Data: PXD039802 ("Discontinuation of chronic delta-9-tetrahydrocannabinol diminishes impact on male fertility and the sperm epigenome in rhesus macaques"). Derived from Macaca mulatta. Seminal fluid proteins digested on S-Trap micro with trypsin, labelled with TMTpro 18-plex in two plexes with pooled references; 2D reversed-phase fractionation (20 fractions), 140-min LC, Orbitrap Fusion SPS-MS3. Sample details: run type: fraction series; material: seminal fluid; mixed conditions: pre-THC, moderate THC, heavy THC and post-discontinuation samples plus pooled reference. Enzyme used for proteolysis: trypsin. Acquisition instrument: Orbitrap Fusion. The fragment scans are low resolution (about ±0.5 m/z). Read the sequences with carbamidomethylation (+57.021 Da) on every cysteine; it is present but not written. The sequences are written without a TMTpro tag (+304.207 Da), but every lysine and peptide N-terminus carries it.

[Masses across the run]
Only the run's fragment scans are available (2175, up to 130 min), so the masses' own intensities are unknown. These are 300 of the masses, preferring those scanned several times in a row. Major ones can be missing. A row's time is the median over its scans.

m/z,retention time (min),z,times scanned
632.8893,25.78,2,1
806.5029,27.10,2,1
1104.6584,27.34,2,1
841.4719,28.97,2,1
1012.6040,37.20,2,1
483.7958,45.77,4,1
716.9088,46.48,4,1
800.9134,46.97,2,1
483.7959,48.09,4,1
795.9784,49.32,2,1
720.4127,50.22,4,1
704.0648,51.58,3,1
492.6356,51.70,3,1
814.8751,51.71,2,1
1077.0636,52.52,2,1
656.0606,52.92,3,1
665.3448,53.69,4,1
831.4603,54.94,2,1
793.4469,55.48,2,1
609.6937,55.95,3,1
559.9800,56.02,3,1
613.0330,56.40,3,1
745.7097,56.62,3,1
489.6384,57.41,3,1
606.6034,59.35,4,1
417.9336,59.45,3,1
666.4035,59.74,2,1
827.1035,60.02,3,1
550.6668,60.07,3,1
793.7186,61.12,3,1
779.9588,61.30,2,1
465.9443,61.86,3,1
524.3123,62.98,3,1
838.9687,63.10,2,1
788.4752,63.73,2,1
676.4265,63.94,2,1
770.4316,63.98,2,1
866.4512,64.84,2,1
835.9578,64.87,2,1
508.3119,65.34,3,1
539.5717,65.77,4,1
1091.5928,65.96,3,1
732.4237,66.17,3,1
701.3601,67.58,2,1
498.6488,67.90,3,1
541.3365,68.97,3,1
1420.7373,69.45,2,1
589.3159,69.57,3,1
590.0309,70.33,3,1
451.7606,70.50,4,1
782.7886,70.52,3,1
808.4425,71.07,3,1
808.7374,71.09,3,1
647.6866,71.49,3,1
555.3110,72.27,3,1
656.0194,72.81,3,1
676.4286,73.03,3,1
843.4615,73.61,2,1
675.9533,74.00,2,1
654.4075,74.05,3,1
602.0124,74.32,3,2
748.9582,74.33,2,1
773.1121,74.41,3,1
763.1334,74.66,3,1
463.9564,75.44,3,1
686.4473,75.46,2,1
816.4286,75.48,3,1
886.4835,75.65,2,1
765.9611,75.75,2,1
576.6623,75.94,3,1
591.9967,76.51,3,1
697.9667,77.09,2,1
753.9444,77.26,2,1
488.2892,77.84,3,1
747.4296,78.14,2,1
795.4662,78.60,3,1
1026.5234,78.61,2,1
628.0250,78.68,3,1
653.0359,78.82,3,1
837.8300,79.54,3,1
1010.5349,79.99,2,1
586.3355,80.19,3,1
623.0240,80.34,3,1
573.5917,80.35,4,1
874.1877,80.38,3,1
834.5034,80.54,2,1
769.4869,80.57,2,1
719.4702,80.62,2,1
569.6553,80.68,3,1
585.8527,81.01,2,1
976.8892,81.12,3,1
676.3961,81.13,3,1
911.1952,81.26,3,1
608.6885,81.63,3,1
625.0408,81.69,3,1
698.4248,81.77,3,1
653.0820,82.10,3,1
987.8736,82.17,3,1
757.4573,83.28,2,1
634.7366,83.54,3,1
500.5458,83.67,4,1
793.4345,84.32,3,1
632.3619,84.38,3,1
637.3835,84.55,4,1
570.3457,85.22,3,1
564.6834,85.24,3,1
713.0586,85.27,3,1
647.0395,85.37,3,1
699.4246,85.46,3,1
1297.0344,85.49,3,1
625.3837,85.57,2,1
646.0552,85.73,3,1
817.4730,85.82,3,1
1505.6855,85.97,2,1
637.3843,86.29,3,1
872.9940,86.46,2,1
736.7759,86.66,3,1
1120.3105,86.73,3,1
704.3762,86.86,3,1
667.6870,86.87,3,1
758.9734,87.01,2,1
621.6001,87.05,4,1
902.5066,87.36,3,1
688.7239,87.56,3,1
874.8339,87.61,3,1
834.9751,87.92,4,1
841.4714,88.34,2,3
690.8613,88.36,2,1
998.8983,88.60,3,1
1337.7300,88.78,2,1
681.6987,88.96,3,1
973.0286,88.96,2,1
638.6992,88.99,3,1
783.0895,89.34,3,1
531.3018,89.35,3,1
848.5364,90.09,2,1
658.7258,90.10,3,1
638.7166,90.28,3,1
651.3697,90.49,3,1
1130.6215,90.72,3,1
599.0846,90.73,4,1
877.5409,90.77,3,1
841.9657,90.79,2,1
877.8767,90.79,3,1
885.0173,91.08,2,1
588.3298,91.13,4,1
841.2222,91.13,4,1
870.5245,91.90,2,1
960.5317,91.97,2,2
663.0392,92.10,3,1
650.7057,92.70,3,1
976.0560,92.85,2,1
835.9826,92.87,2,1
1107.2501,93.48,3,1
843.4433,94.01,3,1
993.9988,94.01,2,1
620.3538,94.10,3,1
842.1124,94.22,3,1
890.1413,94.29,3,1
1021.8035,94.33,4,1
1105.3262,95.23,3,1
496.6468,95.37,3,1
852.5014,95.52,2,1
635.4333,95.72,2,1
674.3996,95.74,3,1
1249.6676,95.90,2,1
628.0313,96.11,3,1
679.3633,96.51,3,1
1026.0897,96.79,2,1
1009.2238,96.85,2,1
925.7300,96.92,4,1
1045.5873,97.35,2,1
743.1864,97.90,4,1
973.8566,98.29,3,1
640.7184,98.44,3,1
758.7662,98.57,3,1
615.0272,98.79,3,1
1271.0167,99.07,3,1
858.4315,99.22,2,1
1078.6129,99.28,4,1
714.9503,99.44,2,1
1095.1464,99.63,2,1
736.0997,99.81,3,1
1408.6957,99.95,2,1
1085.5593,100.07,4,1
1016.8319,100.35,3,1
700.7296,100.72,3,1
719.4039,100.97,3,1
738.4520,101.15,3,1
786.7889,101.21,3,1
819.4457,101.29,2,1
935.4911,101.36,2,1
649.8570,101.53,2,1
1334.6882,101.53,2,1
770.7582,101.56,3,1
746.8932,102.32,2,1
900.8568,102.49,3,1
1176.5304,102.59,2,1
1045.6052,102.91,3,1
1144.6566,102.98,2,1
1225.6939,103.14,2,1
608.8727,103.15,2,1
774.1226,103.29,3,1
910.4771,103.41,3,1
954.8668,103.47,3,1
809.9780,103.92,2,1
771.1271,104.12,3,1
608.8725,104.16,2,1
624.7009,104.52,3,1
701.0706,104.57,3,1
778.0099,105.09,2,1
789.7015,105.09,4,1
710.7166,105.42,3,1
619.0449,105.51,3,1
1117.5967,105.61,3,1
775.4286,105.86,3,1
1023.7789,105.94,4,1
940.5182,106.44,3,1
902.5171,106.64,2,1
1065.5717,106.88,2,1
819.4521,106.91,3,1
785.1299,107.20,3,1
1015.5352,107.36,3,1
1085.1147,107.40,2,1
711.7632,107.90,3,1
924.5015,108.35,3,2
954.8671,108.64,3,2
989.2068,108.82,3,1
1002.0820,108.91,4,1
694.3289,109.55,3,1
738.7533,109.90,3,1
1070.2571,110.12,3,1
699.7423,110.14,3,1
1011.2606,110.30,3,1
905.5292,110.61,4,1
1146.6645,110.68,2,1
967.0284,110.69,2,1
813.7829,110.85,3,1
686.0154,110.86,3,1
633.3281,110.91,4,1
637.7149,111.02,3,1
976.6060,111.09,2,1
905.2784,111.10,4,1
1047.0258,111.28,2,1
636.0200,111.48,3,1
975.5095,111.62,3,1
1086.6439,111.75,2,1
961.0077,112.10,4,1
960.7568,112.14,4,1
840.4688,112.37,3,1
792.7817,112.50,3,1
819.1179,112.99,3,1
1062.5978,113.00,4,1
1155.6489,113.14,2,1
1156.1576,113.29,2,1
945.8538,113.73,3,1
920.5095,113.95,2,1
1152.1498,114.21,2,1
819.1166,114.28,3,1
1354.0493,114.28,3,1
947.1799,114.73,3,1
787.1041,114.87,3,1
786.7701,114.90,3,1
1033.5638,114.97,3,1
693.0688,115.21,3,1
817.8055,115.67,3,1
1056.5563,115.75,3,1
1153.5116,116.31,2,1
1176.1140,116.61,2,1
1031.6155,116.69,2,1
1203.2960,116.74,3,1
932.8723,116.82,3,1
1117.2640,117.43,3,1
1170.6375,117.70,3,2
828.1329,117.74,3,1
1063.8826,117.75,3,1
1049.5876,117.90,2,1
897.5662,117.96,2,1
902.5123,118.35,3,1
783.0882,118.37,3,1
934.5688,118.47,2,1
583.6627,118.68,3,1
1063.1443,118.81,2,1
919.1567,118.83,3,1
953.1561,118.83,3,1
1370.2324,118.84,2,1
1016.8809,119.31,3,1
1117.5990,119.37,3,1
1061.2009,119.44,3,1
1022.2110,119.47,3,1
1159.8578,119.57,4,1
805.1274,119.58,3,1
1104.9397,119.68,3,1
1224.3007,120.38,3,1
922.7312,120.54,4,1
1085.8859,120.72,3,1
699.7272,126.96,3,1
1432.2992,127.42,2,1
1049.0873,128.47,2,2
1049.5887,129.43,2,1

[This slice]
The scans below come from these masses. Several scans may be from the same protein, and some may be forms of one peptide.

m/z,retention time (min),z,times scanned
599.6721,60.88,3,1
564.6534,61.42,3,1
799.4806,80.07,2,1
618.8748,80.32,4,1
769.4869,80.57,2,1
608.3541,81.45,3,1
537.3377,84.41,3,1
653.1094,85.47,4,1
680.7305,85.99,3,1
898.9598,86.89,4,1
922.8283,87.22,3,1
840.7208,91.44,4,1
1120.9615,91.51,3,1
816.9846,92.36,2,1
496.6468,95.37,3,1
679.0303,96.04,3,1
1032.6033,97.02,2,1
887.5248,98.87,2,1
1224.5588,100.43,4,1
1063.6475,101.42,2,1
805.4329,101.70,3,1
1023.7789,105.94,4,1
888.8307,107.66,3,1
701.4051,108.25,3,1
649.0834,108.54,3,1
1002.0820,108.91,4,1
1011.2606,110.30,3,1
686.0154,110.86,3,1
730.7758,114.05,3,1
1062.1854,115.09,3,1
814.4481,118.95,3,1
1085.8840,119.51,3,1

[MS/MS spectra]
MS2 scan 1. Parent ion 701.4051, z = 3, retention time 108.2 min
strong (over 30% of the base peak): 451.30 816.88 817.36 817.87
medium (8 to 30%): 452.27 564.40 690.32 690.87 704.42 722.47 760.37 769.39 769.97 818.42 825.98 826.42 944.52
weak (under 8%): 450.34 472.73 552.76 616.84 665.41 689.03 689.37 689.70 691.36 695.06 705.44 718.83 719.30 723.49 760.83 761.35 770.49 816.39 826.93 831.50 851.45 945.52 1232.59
Best match: unassigned

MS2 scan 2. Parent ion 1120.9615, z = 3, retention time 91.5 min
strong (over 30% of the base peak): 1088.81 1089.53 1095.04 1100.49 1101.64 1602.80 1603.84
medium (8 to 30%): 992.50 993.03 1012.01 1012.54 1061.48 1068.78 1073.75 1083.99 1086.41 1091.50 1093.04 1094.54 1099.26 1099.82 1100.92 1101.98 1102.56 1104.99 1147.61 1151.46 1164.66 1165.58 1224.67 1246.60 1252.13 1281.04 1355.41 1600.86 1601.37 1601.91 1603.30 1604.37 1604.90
Best match: TNLENVLSYPKDFACVHQALK via the M+1 peak
Reliability: low
Source protein: Plasma protease C1 inhibitor (SERPING1, F7F4G6), if the peptide is right
Peak labels:
b12^2 992.50
y12^2 1012.01
b7 1088.81
y13^2 1093.04

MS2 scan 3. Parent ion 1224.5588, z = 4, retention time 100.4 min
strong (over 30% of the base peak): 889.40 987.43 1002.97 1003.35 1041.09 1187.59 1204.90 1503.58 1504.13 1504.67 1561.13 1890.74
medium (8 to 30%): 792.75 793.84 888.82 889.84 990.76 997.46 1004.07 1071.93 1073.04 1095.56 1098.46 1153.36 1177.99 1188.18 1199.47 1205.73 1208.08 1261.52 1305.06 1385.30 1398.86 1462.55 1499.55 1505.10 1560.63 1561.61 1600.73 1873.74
Best match: WESNYNTQATNYNPGDQSTDYGIFQINSHYWCNNGK
Reliability: high
Source protein: Lysozyme C (LYZ, P30201)
Peak labels:
b12^2 888.82
b6 1098.46
y16^2 1153.36
b18^2 1187.59
b7 1199.47
y18^2 1261.52
y19^2 1305.06
b23^2 1462.55
b10 1499.55
y23^2 1503.58
y24^2 1560.63
b13-NH3 1873.74
b13 1890.74

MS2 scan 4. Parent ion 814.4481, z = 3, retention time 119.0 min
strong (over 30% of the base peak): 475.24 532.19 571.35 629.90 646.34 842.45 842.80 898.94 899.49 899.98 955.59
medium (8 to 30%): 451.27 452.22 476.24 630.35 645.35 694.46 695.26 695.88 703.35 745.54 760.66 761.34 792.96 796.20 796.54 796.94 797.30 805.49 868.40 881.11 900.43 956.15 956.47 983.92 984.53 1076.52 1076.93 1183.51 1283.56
Best match: LLDIIDTAVFDYLIGNADR
Reliability: high
Source protein: Glycosaminoglycan xylosylkinase (FAM20B, H9G2M7)
Peak labels:
y4 475.24
y4+i 476.24
y5 532.19
b9^2 629.90
y6 645.35
b3 646.34
b10-H2O^2 694.46
b10^2 703.35
b11^2 761.34
b12^2 842.80
b13^2 899.49
b14^2 955.59
y17^2 956.15
b15^2 983.92
b17^2 1076.52
y10 1183.51

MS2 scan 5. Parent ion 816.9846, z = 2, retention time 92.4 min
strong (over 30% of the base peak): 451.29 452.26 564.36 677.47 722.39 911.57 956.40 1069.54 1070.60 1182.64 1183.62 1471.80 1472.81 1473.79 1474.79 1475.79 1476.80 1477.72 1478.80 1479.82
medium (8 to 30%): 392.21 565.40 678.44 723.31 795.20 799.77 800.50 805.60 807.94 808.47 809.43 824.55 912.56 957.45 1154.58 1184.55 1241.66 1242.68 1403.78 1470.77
Best match: SSGWSFIIK
Reliability: very high
Source protein: Complement component C7 (C7, A0A1D5Q0A8)
Peak labels:
b1 392.21
y1 or a2 451.29
y2 564.36
y2+i 565.40
y3 677.47
y3+i 678.44
b4 722.39
b4+i 723.31
precursor-H2O^2 807.94
b5 809.43
y4 824.55
y5 911.57
y5+i 912.56
b6 956.40
b6+i 957.45
b7 1069.54
b7+i 1070.60
y7 1154.58
b8 1182.64
b8+i 1183.62
y8 1241.66
y8+i 1242.68

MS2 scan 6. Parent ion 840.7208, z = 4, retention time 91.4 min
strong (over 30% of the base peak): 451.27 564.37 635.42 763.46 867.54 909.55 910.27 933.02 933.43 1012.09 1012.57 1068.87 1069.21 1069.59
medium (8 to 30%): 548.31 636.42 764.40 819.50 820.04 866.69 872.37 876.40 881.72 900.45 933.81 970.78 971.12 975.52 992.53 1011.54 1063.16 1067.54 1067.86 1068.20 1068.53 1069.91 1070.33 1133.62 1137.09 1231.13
Best match: TNLENVLSYPKDFACVHQALK
Reliability: very high
Source protein: Plasma protease C1 inhibitor (SERPING1, F7F4G6)
Peak labels:
y1 451.27
y2 564.37
y3 635.42
y3+i 636.42
y4 763.46
y4+i 764.40
b17^3 or y17^3 866.69
b5 876.40
y5 900.45
b19^3 933.02
b20^3 970.78
b6 975.52
b12^2 992.53
y12^2 1011.54
y14^2 1137.09
b16^2 1231.13

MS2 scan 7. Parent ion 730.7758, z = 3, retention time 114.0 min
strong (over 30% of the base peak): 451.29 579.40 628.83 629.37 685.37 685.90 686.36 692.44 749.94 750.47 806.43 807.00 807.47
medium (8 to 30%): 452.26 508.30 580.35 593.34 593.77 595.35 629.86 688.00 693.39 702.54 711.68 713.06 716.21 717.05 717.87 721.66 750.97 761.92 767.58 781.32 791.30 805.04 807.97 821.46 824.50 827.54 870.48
Best match: MNQLPLLAAIEIQK
Reliability: high
Source protein: Biotinidase (BTD, A0A1D5Q9Y5)
Peak labels:
y1 451.29
y1+i 452.26
y2 579.40
y2+i 580.35
b8^2 593.34
y8^2 595.35
b9^2 628.83
b10^2 685.37
y3 692.44
y3+i 693.39
b11^2 749.94
b4 791.30
b12^2 806.43
y4 821.46
b13^2 or b5-H2O 870.48

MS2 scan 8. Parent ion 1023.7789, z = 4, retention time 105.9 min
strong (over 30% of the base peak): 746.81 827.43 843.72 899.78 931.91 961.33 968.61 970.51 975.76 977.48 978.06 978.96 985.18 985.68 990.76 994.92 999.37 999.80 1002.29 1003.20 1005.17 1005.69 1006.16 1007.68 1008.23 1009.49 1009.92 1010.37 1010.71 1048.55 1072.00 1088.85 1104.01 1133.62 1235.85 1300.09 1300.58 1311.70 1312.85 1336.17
Best match: LTFGESLMTHAMTFTAVSEKDDQDGAFTK via the M+1 peak
Reliability: very low
Source protein: Bleomycin hydrolase (BLMH, H9ER37), if the peptide is right
Peak labels:
y5 827.43
b17^2 1072.00
y18^2 1300.09
y9 1300.58
y19^2 1336.17

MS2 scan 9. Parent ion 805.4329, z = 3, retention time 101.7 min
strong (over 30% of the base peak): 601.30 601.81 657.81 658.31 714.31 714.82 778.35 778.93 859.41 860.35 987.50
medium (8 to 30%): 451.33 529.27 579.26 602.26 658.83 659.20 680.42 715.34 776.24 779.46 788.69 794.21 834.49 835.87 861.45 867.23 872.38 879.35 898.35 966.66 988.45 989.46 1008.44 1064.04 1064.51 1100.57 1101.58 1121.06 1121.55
Best match: SFHSFYQLLQGGSEQILR
Reliability: very high
Source protein: Unconventional myosin-Id (MYO1D, F7GTU3)
Peak labels:
y4 529.27
b7^2 601.30
b8^2 657.81
y5 658.31
b9^2 714.82
b10^2 778.35
b12^2 835.87
y8 859.41
y8+i 860.35
y9 987.50
y9+i 988.45
b16^2 1064.51
y10 1100.57
y10+i 1101.58
b17^2 1121.06

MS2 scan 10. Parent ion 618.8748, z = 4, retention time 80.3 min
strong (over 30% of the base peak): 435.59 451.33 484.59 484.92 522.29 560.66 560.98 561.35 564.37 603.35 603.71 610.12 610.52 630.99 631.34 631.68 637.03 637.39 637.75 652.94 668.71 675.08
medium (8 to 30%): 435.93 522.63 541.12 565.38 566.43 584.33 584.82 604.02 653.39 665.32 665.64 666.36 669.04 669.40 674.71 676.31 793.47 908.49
Best match: KYPVAHFIDQTLK
Reliability: very high
Source protein: Plasma protease C1 inhibitor (SERPING1, F7F4G6)
Peak labels:
b6^3 or y8^3 435.93
y1 451.33
b7^3 484.92
b8^3 522.63
b9^3 560.98
y2 564.37
y2+i 565.38
b5^2 584.33
b6^2 652.94
y3 665.32
y4 793.47
y5 908.49

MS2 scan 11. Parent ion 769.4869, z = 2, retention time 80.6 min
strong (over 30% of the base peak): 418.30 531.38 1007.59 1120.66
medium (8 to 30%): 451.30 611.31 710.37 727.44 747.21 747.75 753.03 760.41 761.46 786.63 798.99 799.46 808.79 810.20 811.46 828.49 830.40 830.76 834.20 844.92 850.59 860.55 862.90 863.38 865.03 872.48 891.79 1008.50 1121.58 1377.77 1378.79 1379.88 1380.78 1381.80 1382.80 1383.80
Best match: ILPVTVCK
Reliability: very high
Source protein: Complement component C7 (C7, A0A1D5Q0A8)
Peak labels:
b1 418.30
y1 451.30
b2 531.38
y2 611.31
y3 710.37
b4 727.44
precursor-H2O^2 760.41
y4 811.46
b5 828.49
y6 1007.59
y6+i 1008.50
y7 1120.66
y7+i 1121.58

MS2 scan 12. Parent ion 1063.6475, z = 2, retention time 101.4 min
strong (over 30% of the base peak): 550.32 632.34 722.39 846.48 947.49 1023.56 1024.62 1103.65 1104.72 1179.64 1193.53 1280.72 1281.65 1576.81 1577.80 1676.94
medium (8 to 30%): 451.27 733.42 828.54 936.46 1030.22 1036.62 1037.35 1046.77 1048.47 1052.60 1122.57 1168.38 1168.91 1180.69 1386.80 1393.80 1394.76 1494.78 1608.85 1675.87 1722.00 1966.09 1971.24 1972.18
Best match: TILTLTGVSTLGDVK
Reliability: very high
Source protein: Glycerol-3-phosphate phosphatase (PGP, A0A5F7ZS74)
Peak labels:
y1 451.27
y2 550.32
b3 632.34
y4 722.39
b4 733.42
b5-H2O 828.54
b5 846.48
y6 936.46
b6 947.49
y7 1023.56
y7+i 1024.62
b8 1103.65
b8+i 1104.72
y8 1122.57
y9 1179.64
y9+i 1180.69
y10 1280.72
y10+i 1281.65
b11-H2O 1386.80
y11 1393.80
y12 1494.78
b13 1576.81
b13+i 1577.80
b14 1675.87
b14+i 1676.94

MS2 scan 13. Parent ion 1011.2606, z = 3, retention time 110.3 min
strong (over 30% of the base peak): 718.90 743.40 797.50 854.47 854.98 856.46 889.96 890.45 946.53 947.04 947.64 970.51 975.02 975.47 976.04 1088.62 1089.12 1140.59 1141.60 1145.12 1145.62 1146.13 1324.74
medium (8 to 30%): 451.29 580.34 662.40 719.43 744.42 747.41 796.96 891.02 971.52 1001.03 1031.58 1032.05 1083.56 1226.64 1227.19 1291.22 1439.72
Best match: KGTELWLGVDALGLNIYEK
Reliability: very high
Source protein: Ezrin (EZR, F6QSQ3)
Peak labels:
y1 451.29
y2 580.34
b6^2 662.40
b7^2 718.90
y3 743.40
y3+i 744.42
b8^2 747.41
b9^2 796.96
b10^2 854.47
y4 856.46
b11^2 889.96
b12^2 946.53
y5 970.51
y5+i 971.52
b13^2 975.47
b14^2 1031.58
y6 1083.56
b15^2 1089.12
y7 1140.59
y7+i 1141.60
b16^2 1145.62
b17^2 1227.19
b18^2 1291.22
y9 1324.74
y10 1439.72

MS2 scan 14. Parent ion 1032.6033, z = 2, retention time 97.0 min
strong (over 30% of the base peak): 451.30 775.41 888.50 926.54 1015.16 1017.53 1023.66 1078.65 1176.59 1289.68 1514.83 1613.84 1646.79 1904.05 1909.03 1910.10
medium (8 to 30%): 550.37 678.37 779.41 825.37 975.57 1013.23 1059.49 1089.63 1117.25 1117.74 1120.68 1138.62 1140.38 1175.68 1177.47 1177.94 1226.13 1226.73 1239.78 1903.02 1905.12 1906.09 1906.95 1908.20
Best match: LSGNVLSYTFQVK
Reliability: very high
Source protein: Complement component C7 (C7, A0A1D5Q0A8)
Peak labels:
y1 451.30
y2 550.37
y3 678.37
b5 775.41
y4 825.37
b6 888.50
y5 926.54
b7 975.57
precursor-H2O^2 1023.66
y6 1089.63
b8-H2O 1120.68
b8 1138.62
y7 1176.59
y7+i 1177.47
b9 1239.78
y8 1289.68
b11 1514.83
b12 1613.84
y12 1646.79

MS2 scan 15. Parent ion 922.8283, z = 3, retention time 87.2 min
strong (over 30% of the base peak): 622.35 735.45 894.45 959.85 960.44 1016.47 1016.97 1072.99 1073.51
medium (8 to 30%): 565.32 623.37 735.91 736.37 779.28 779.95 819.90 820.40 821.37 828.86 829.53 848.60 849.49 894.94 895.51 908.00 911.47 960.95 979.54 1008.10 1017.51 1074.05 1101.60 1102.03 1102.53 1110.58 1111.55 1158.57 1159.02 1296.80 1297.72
Best match: QTWTVQNNGHSVMMLLGNK
Reliability: very high
Source protein: Carbonic anhydrase (CA4, F6PNY6)
Peak labels:
y2 565.32
y3 622.35
y3+i 623.37
y4 735.45
b10^2 735.91
b11^2 779.28
b12-H2O^2 819.90
b12^2 828.86
y5 848.60
y5+i 849.49
b13^2 894.45
b14^2 959.85
y6 979.54
b15^2 1016.97
b16^2 1073.51
b17^2 1102.03
y7 1110.58
y7+i 1111.55
b18^2 or y18-H2O^2 1158.57
y9 1296.80
y9+i 1297.72

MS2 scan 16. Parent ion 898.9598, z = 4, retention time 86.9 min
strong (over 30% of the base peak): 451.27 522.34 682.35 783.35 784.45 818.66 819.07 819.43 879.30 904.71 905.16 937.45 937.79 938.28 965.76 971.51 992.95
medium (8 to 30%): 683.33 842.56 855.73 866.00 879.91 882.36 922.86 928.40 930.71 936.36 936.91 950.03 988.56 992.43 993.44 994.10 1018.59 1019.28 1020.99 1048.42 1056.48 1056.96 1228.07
Best match: TPGAVNACHISCNALLQDNIADAVTCAK
Reliability: high
Source protein: Lysozyme C (LYZ, P30201)
Peak labels:
y1 451.27
y2 522.34
y3 682.35
y3+i 683.33
y4 783.35
y4+i 784.45
b14^2 879.30
y5 882.36
b15^2 or y6-NH3 936.36
b16^2 992.95
b17^2 1056.48
b20^2 1228.07

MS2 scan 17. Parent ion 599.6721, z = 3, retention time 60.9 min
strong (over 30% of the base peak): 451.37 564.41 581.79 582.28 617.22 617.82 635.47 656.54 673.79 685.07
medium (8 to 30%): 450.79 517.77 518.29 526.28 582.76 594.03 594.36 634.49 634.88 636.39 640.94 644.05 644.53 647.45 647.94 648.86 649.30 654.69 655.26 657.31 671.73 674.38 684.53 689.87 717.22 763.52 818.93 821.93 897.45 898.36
Compared with scan 6, this peptide measures about 1562.86 Da lighter. The peaks in common include scan 6's y1, y2, y3 and y4.
Best match: DFACVHQALK
Reliability: very high
Source protein: Plasma protease C1 inhibitor (SERPING1, F7F4G6)
Peak labels:
y5^2 450.79
y1 451.37
b6^2 517.77
y2 564.41
b7^2 581.79
precursor-H2O^3 594.03
b8^2 617.22
y3 635.47
y3+i 636.39
b9^2 673.79
y9^2 689.87
y4 763.52
b5 897.45
b5+i 898.36

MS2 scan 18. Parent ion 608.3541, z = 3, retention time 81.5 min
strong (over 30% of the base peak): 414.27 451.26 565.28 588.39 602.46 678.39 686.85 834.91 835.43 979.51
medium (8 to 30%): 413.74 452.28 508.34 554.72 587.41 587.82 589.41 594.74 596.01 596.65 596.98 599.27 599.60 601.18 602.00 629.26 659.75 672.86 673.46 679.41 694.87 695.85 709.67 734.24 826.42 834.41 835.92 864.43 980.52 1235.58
Best match: FLLWDQQHK
Reliability: very high
Source protein: Plasma protease C1 inhibitor (SERPING1, F7F4G6)
Peak labels:
y1 451.26
b6^2 554.72
b2 565.28
y2 588.39
y2+i 589.41
precursor-H2O^3 602.46
b3 678.39
b3+i 679.41
b8^2 or y8^2 686.85
b4 864.43
b5 979.51
b5+i 980.52
b7 1235.58

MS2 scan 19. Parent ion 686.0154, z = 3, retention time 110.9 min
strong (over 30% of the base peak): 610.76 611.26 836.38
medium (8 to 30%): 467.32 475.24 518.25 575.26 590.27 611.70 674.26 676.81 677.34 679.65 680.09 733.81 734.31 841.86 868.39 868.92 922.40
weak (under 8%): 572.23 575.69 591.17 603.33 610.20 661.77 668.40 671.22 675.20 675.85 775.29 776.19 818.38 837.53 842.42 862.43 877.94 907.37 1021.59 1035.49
Best match: CYFFLNAFVDTAQR
Reliability: very high
Source protein: Bleomycin hydrolase (BLMH, H9ER37)
Peak labels:
y4 475.24
b5^2 518.25
y5-H2O 572.23
y5 590.27
y5+i 591.17
b2-H2O 610.20
b7^2 610.76
precursor-H2O^3 680.09
b9^2 733.81
b3 775.29
y7-H2O 818.38
y7 836.38
y7+i 837.53
b11^2 841.86
b12-H2O^2 868.39
y8 907.37
b4 922.40
y9 1021.59
b5 1035.49

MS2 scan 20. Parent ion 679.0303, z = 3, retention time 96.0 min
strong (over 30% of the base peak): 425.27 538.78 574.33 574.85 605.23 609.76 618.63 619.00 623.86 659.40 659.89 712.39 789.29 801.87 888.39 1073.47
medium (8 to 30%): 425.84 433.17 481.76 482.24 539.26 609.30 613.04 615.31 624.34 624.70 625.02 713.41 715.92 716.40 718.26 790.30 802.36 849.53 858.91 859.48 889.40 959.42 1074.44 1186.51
Best match: IFFHLNAVALGDGGHY
Reliability: very high
Source protein: Alpha-1-B glycoprotein (A1BG, F7FJQ0)
Peak labels:
b4^2 425.27
y4 433.17
b5^2 481.76
b6^2 538.78
b7^2 574.33
y6 605.23
b8-NH3^2 or b8-H2O^2 615.31
b15^3 618.63
b8^2 623.86
b9^2 659.40
b3 712.39
b3+i 713.41
b10^2 715.92
y7 718.26
y8 789.29
y8+i 790.30
b12^2 801.87
b4 849.53
b14^2 858.91
y9 888.39
y9+i 889.40
y10 959.42
y11 1073.47
y11+i 1074.44
y12 1186.51

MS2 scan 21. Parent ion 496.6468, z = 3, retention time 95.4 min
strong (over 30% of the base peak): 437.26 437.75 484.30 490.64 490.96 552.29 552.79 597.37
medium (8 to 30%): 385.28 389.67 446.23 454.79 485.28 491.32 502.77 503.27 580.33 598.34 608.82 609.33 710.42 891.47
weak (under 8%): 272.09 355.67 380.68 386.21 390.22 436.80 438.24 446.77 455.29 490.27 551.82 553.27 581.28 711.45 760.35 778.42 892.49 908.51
Best match: FQPTLLVLPR
Reliability: very high
Source protein: Plasma protease C1 inhibitor (SERPING1, F7F4G6)
Peak labels:
y2 272.09
y6^2 355.67
y3 385.28
y3+i 386.21
b4^2 389.67
b5-H2O^2 437.26
y8^2 454.79
y4 484.30
y4+i 485.28
precursor-H2O^3 490.64
b6^2 502.77
b7^2 552.79
b2 580.33
b2+i 581.28
y5 597.37
y5+i 598.34
b8^2 608.82
y6 710.42
y6+i 711.45
b4-H2O 760.35
b4 778.42
b5 891.47
b5+i 892.49
y8 908.51

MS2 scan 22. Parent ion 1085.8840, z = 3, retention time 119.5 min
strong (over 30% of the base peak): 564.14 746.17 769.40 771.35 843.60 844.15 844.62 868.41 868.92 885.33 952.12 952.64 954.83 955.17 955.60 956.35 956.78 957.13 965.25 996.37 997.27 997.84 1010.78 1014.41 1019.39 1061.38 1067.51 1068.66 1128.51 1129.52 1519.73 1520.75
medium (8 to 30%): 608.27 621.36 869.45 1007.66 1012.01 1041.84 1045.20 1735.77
Best match: TSIYPFLDFMPSPQVVGWNPCLEPR via the M+1 peak
Reliability: high
Source protein: Biotinidase (BTD, A0A1D5Q9Y5)
Peak labels:
b8^2 621.36
b4 769.40
y6 771.35
b12-H2O^2 843.60
y15^2 868.92
y7 885.33
b14^2 965.25
y17^2 1007.66
b15^2 1014.41
y9 1128.51
b10 1519.73
b10+i 1520.75
y15 1735.77

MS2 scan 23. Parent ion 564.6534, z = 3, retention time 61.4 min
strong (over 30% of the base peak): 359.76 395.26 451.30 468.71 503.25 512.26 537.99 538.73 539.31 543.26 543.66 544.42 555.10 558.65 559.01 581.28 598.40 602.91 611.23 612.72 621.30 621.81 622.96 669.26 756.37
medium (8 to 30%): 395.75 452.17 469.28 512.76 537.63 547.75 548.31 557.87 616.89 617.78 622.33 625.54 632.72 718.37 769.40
Best match: LYHAFSAM(+15.99)K
Reliability: very high
Source protein: Plasma protease C1 inhibitor (SERPING1, F7F4G6)
Peak labels:
b3^2 359.76
b4^2 395.26
y1 451.30
b5^2 468.71
b6^2 512.26
precursor-H2O^3 558.65
b2 581.28
y2 598.40
b8^2 621.81
y3 669.26
b3 718.37
y4 756.37

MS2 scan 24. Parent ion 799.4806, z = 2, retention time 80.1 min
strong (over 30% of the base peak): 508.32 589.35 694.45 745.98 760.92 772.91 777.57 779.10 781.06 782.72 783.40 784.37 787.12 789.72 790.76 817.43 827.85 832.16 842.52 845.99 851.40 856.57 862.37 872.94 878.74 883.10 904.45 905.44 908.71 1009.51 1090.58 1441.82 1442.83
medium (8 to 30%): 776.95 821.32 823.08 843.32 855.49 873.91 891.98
Best match: NAVTTLWGK
Reliability: high
Source protein: Hemoglobin subunit beta (HBB, P02026) (or a close relative)
Peak labels:
y2 508.32
b3 589.35
y3 694.45
b6 904.45
b6+i 905.44
y5 908.71
y6 1009.51
b7 1090.58

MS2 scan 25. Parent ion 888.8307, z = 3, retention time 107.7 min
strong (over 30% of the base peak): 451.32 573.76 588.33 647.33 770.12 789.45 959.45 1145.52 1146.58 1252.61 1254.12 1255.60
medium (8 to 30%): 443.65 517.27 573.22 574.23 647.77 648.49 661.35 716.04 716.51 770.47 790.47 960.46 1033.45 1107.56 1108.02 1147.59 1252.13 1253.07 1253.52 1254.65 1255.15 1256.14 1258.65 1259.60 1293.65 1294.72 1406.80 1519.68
Compared with scan 18, the neutral mass is about 841.43 Da heavier. Recurring here: scan 18's y1 and y2. Shifted by that mass: that scan's b2 to 1406.80 (b9 here).
Best match: EVQQPFLFLLWDQQHK
Reliability: very high
Source protein: Plasma protease C1 inhibitor (SERPING1, F7F4G6)
Peak labels:
y1 451.32
b6^2 517.27
y6^2 573.22
y2 588.33
b8^2 647.33
b3 661.35
y3 716.51
b4 789.45
b4+i 790.47
y5 959.45
y5+i 960.46
b6 1033.45
b15^2 1108.02
y6 1145.52
y7 1258.65
y7+i 1259.60
b8 1293.65
b8+i 1294.72
b9 1406.80

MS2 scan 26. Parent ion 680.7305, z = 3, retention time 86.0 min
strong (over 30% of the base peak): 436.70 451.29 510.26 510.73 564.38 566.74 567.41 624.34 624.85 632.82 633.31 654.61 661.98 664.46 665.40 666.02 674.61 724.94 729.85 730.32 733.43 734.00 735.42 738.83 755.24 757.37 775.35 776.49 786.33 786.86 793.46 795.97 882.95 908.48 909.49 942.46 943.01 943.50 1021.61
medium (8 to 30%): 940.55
Relative to scan 10, the neutral mass is about 432.30 Da lighter. Recurring here: scan 10's y1, y2, y3, y4 and y5. Shifted by that mass, divided by the ion's charge: that scan's b6^2 to 436.70 (b5^2 here).
Best match: YPVAHFIDQTLK
Reliability: very high
Source protein: Plasma protease C1 inhibitor (SERPING1, F7F4G6)
Peak labels:
b5^2 436.70
y1 451.29
b6^2 510.26
y2 564.38
b7^2 566.74
b8^2 624.34
b3 664.46
y3 665.40
b4 735.42
b10^2 or y10^2 738.83
y4 793.46
y5 908.48
y5+i 909.49
y6 1021.61

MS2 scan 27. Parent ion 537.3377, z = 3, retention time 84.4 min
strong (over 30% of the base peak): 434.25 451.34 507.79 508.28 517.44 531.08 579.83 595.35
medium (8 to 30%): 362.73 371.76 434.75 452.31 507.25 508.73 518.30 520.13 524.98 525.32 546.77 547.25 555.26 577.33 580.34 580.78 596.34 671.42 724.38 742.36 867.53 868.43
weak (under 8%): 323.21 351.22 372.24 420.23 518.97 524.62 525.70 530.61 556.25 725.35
Best match: none found

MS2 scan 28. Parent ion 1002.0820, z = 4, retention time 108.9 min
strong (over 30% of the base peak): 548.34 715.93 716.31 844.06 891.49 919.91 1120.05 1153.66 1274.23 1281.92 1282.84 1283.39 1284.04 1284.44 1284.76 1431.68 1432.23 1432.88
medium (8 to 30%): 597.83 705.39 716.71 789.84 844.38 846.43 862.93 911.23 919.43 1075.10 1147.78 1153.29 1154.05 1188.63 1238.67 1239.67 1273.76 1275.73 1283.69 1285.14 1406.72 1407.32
Best match: GTELWLGVDALGLNIYEKDDKLTPK
Reliability: high
Source protein: Ezrin (EZR, F6QSQ3)
Peak labels:
y2 548.34
y5^2 597.83
b4 705.39
b5 891.49
y16^3 911.23
b15-H2O^2 919.91
b17^2 or y10^2 1075.10
b22^3 1120.05
b23^3 1153.66
y12^2 1188.63
y14^2 1274.23
b9 1275.73
b20^2 or y7-H2O 1406.72

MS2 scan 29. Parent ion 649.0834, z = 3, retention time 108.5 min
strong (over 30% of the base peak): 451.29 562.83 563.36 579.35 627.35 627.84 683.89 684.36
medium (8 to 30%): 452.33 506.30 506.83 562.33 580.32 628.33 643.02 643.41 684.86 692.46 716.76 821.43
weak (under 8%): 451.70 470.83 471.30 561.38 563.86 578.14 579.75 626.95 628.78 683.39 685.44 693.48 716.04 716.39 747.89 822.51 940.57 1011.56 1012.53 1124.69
Compared with scan 7, this peptide measures about 245.08 Da lighter. The peaks in common include scan 7's y1, y2, y3 and y4. Moved by the same mass, divided by the ion's charge: that scan's b8^2 to 470.83 (b6^2 here), b9^2 to 506.30 (b7^2 here), b10^2 to 562.83 (b8^2 here), b11^2 to 627.35 (b9^2 here), b12^2 to 683.89 (b10^2 here).
Best match: QLPLLAAIEIQK
Reliability: very high
Source protein: Biotinidase (BTD, A0A1D5Q9Y5)
Peak labels:
y1 451.29
b6^2 470.83
b7^2 506.30
y2-H2O 561.38
y2-NH3 562.33
b8^2 562.83
y2 579.35
b9^2 627.35
b3 643.41
b10^2 683.89
y3 692.46
y3+i 693.48
y4 821.43
y4+i 822.51
b6 940.57
b7 1011.56
b7+i 1012.53
b8 1124.69

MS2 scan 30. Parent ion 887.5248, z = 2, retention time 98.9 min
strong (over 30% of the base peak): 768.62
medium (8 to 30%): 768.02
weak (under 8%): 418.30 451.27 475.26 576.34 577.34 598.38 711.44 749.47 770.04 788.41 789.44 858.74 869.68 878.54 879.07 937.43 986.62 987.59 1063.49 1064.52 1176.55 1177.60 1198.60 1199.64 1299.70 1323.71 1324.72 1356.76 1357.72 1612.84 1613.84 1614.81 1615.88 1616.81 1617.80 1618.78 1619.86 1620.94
Best match: LGTPDFQLFK
Reliability: very high
Source protein: Alpha-1-B glycoprotein (A1BG, F7FJQ0)
Peak labels:
b1 418.30
y1 451.27
b2 475.26
b3 576.34
b3+i 577.34
y2 598.38
y3 711.44
b5 788.41
b5+i 789.44
precursor-H2O^2 878.54
y5 986.62
y5+i 987.59
b7 1063.49
b8 1176.55
b8+i 1177.60
y7 1198.60
y7+i 1199.64
y8 1299.70
b9 1323.71
b9+i 1324.72
y9 1356.76

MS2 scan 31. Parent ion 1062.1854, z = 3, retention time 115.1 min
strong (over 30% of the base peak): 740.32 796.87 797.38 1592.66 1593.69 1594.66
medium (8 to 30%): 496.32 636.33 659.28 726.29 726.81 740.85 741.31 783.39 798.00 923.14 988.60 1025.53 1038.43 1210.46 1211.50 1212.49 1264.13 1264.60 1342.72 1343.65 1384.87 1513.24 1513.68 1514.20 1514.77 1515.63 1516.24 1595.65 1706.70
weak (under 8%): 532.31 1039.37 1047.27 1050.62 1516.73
Best match: AFISQASAMMHLPATIGDYTDFYSSR
Reliability: high
Source protein: Fumarylacetoacetase (FAH, A0A5F7ZA43)
Peak labels:
b3 636.33
y5 659.28
y19^3 726.29
b11^2 740.32
y14^2 or b12^2 796.87
y8 1038.43
y8+i 1039.37
y10 1210.46
b9 1211.50
b9+i 1212.49
b10 1342.72
b10+i 1343.65
y14 1592.66

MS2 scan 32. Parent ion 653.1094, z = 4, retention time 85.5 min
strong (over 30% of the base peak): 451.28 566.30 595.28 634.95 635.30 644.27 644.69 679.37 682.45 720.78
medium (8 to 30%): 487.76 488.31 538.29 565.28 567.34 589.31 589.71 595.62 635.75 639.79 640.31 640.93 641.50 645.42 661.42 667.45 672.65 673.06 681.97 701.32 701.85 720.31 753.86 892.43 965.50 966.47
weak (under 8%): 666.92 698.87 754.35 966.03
Best match: YQATQLHLHWSNFLDK
Reliability: high
Source protein: Carbonic anhydrase (CA4, F6PNY6)
Peak labels:
y1 451.28
y2 566.30
y2+i 567.34
b12^3 595.28
b13^3 644.69
y3-H2O 661.42
y8-H2O^2 666.92
y3 679.37
b9^2 698.87
b15^3 720.78
b12^2 892.43
b13^2 966.47

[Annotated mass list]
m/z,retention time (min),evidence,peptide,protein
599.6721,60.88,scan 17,DFACVHQALK,SERPING1
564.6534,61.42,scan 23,LYHAFSAM(+15.99)K,SERPING1
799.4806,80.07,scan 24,NAVTTLWGK,HBB (or a close relative)
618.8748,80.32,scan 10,KYPVAHFIDQTLK,SERPING1
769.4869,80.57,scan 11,ILPVTVCK,Complement component C7 (A0A1D5Q0A8)
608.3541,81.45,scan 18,FLLWDQQHK,SERPING1
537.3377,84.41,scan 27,no label,-
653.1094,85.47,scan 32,YQATQLHLHWSNFLDK,CA4
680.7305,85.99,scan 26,YPVAHFIDQTLK,SERPING1
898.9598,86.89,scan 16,TPGAVNACHISCNALLQDNIADAVTCAK,LYZ
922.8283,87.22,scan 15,QTWTVQNNGHSVMMLLGNK,CA4
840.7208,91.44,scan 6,TNLENVLSYPKDFACVHQALK,SERPING1
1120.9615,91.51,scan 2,TNLENVLSYPKDFACVHQALK via the M+1 peak (only a guess),"SERPING1, if the peptide is right"
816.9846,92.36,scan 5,SSGWSFIIK,Complement component C7 (A0A1D5Q0A8)
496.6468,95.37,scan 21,FQPTLLVLPR,SERPING1
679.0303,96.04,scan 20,IFFHLNAVALGDGGHY,A1BG
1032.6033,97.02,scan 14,LSGNVLSYTFQVK,Complement component C7 (A0A1D5Q0A8)
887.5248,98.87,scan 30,LGTPDFQLFK,A1BG
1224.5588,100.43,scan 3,WESNYNTQATNYNPGDQSTDYGIFQINSHYWCNNGK,LYZ
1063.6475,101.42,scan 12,TILTLTGVSTLGDVK,PGP
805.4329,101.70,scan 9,SFHSFYQLLQGGSEQILR,MYO1D
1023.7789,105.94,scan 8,LTFGESLMTHAMTFTAVSEKDDQDGAFTK via the M+1 peak (only a guess),"BLMH, if the peptide is right"
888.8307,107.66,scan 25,EVQQPFLFLLWDQQHK,SERPING1
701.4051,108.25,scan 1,no label,-
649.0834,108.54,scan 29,QLPLLAAIEIQK,BTD
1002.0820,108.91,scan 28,GTELWLGVDALGLNIYEKDDKLTPK,EZR
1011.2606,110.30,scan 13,KGTELWLGVDALGLNIYEK,EZR
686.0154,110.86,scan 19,CYFFLNAFVDTAQR,BLMH
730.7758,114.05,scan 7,MNQLPLLAAIEIQK,BTD
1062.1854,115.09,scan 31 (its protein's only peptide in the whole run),AFISQASAMMHLPATIGDYTDFYSSR,FAH (rests on one peptide)
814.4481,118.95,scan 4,LLDIIDTAVFDYLIGNADR,FAM20B
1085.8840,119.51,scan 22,TSIYPFLDFMPSPQVVGWNPCLEPR via the M+1 peak,BTD

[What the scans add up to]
- Scans 3 and 16: 2 peptides of Lysozyme C (LYZ, P30201). These scans cover residues 52-115 of its 148 residues.
- Scans 5, 11 and 14: 3 peptides of Complement component C7 (C7, A0A1D5Q0A8). These scans cover residues 191-203, 351-359 and 749-756 of its 855 residues.
- Scans 6, 10, 17, 18, 21, 23, 25 and 26: 8 peptides of Plasma protease C1 inhibitor (SERPING1, F7F4G6). These scans cover residues 280-288, 318-338, 456-468, 518-527 and 599-614 of its 627 residues. Scan 2 may belong here too.
- Scans 7, 22 and 29: 3 peptides of Biotinidase (BTD, A0A1D5Q9Y5). These scans cover residues 153-177 and 303-316 of its 573 residues.
- Scans 13 and 28: 2 peptides of Ezrin (EZR, F6QSQ3). These scans cover residues 224-249 of its 598 residues.
- Scans 15 and 32: 2 peptides of Carbonic anhydrase (CA4, F6PNY6). These scans cover residues 187-205 and 217-232 of its 471 residues.
- Scans 20 and 30: 2 peptides of Alpha-1-B glycoprotein (A1BG, F7FJQ0). These scans cover residues 101-110 and 310-325 of its 549 residues.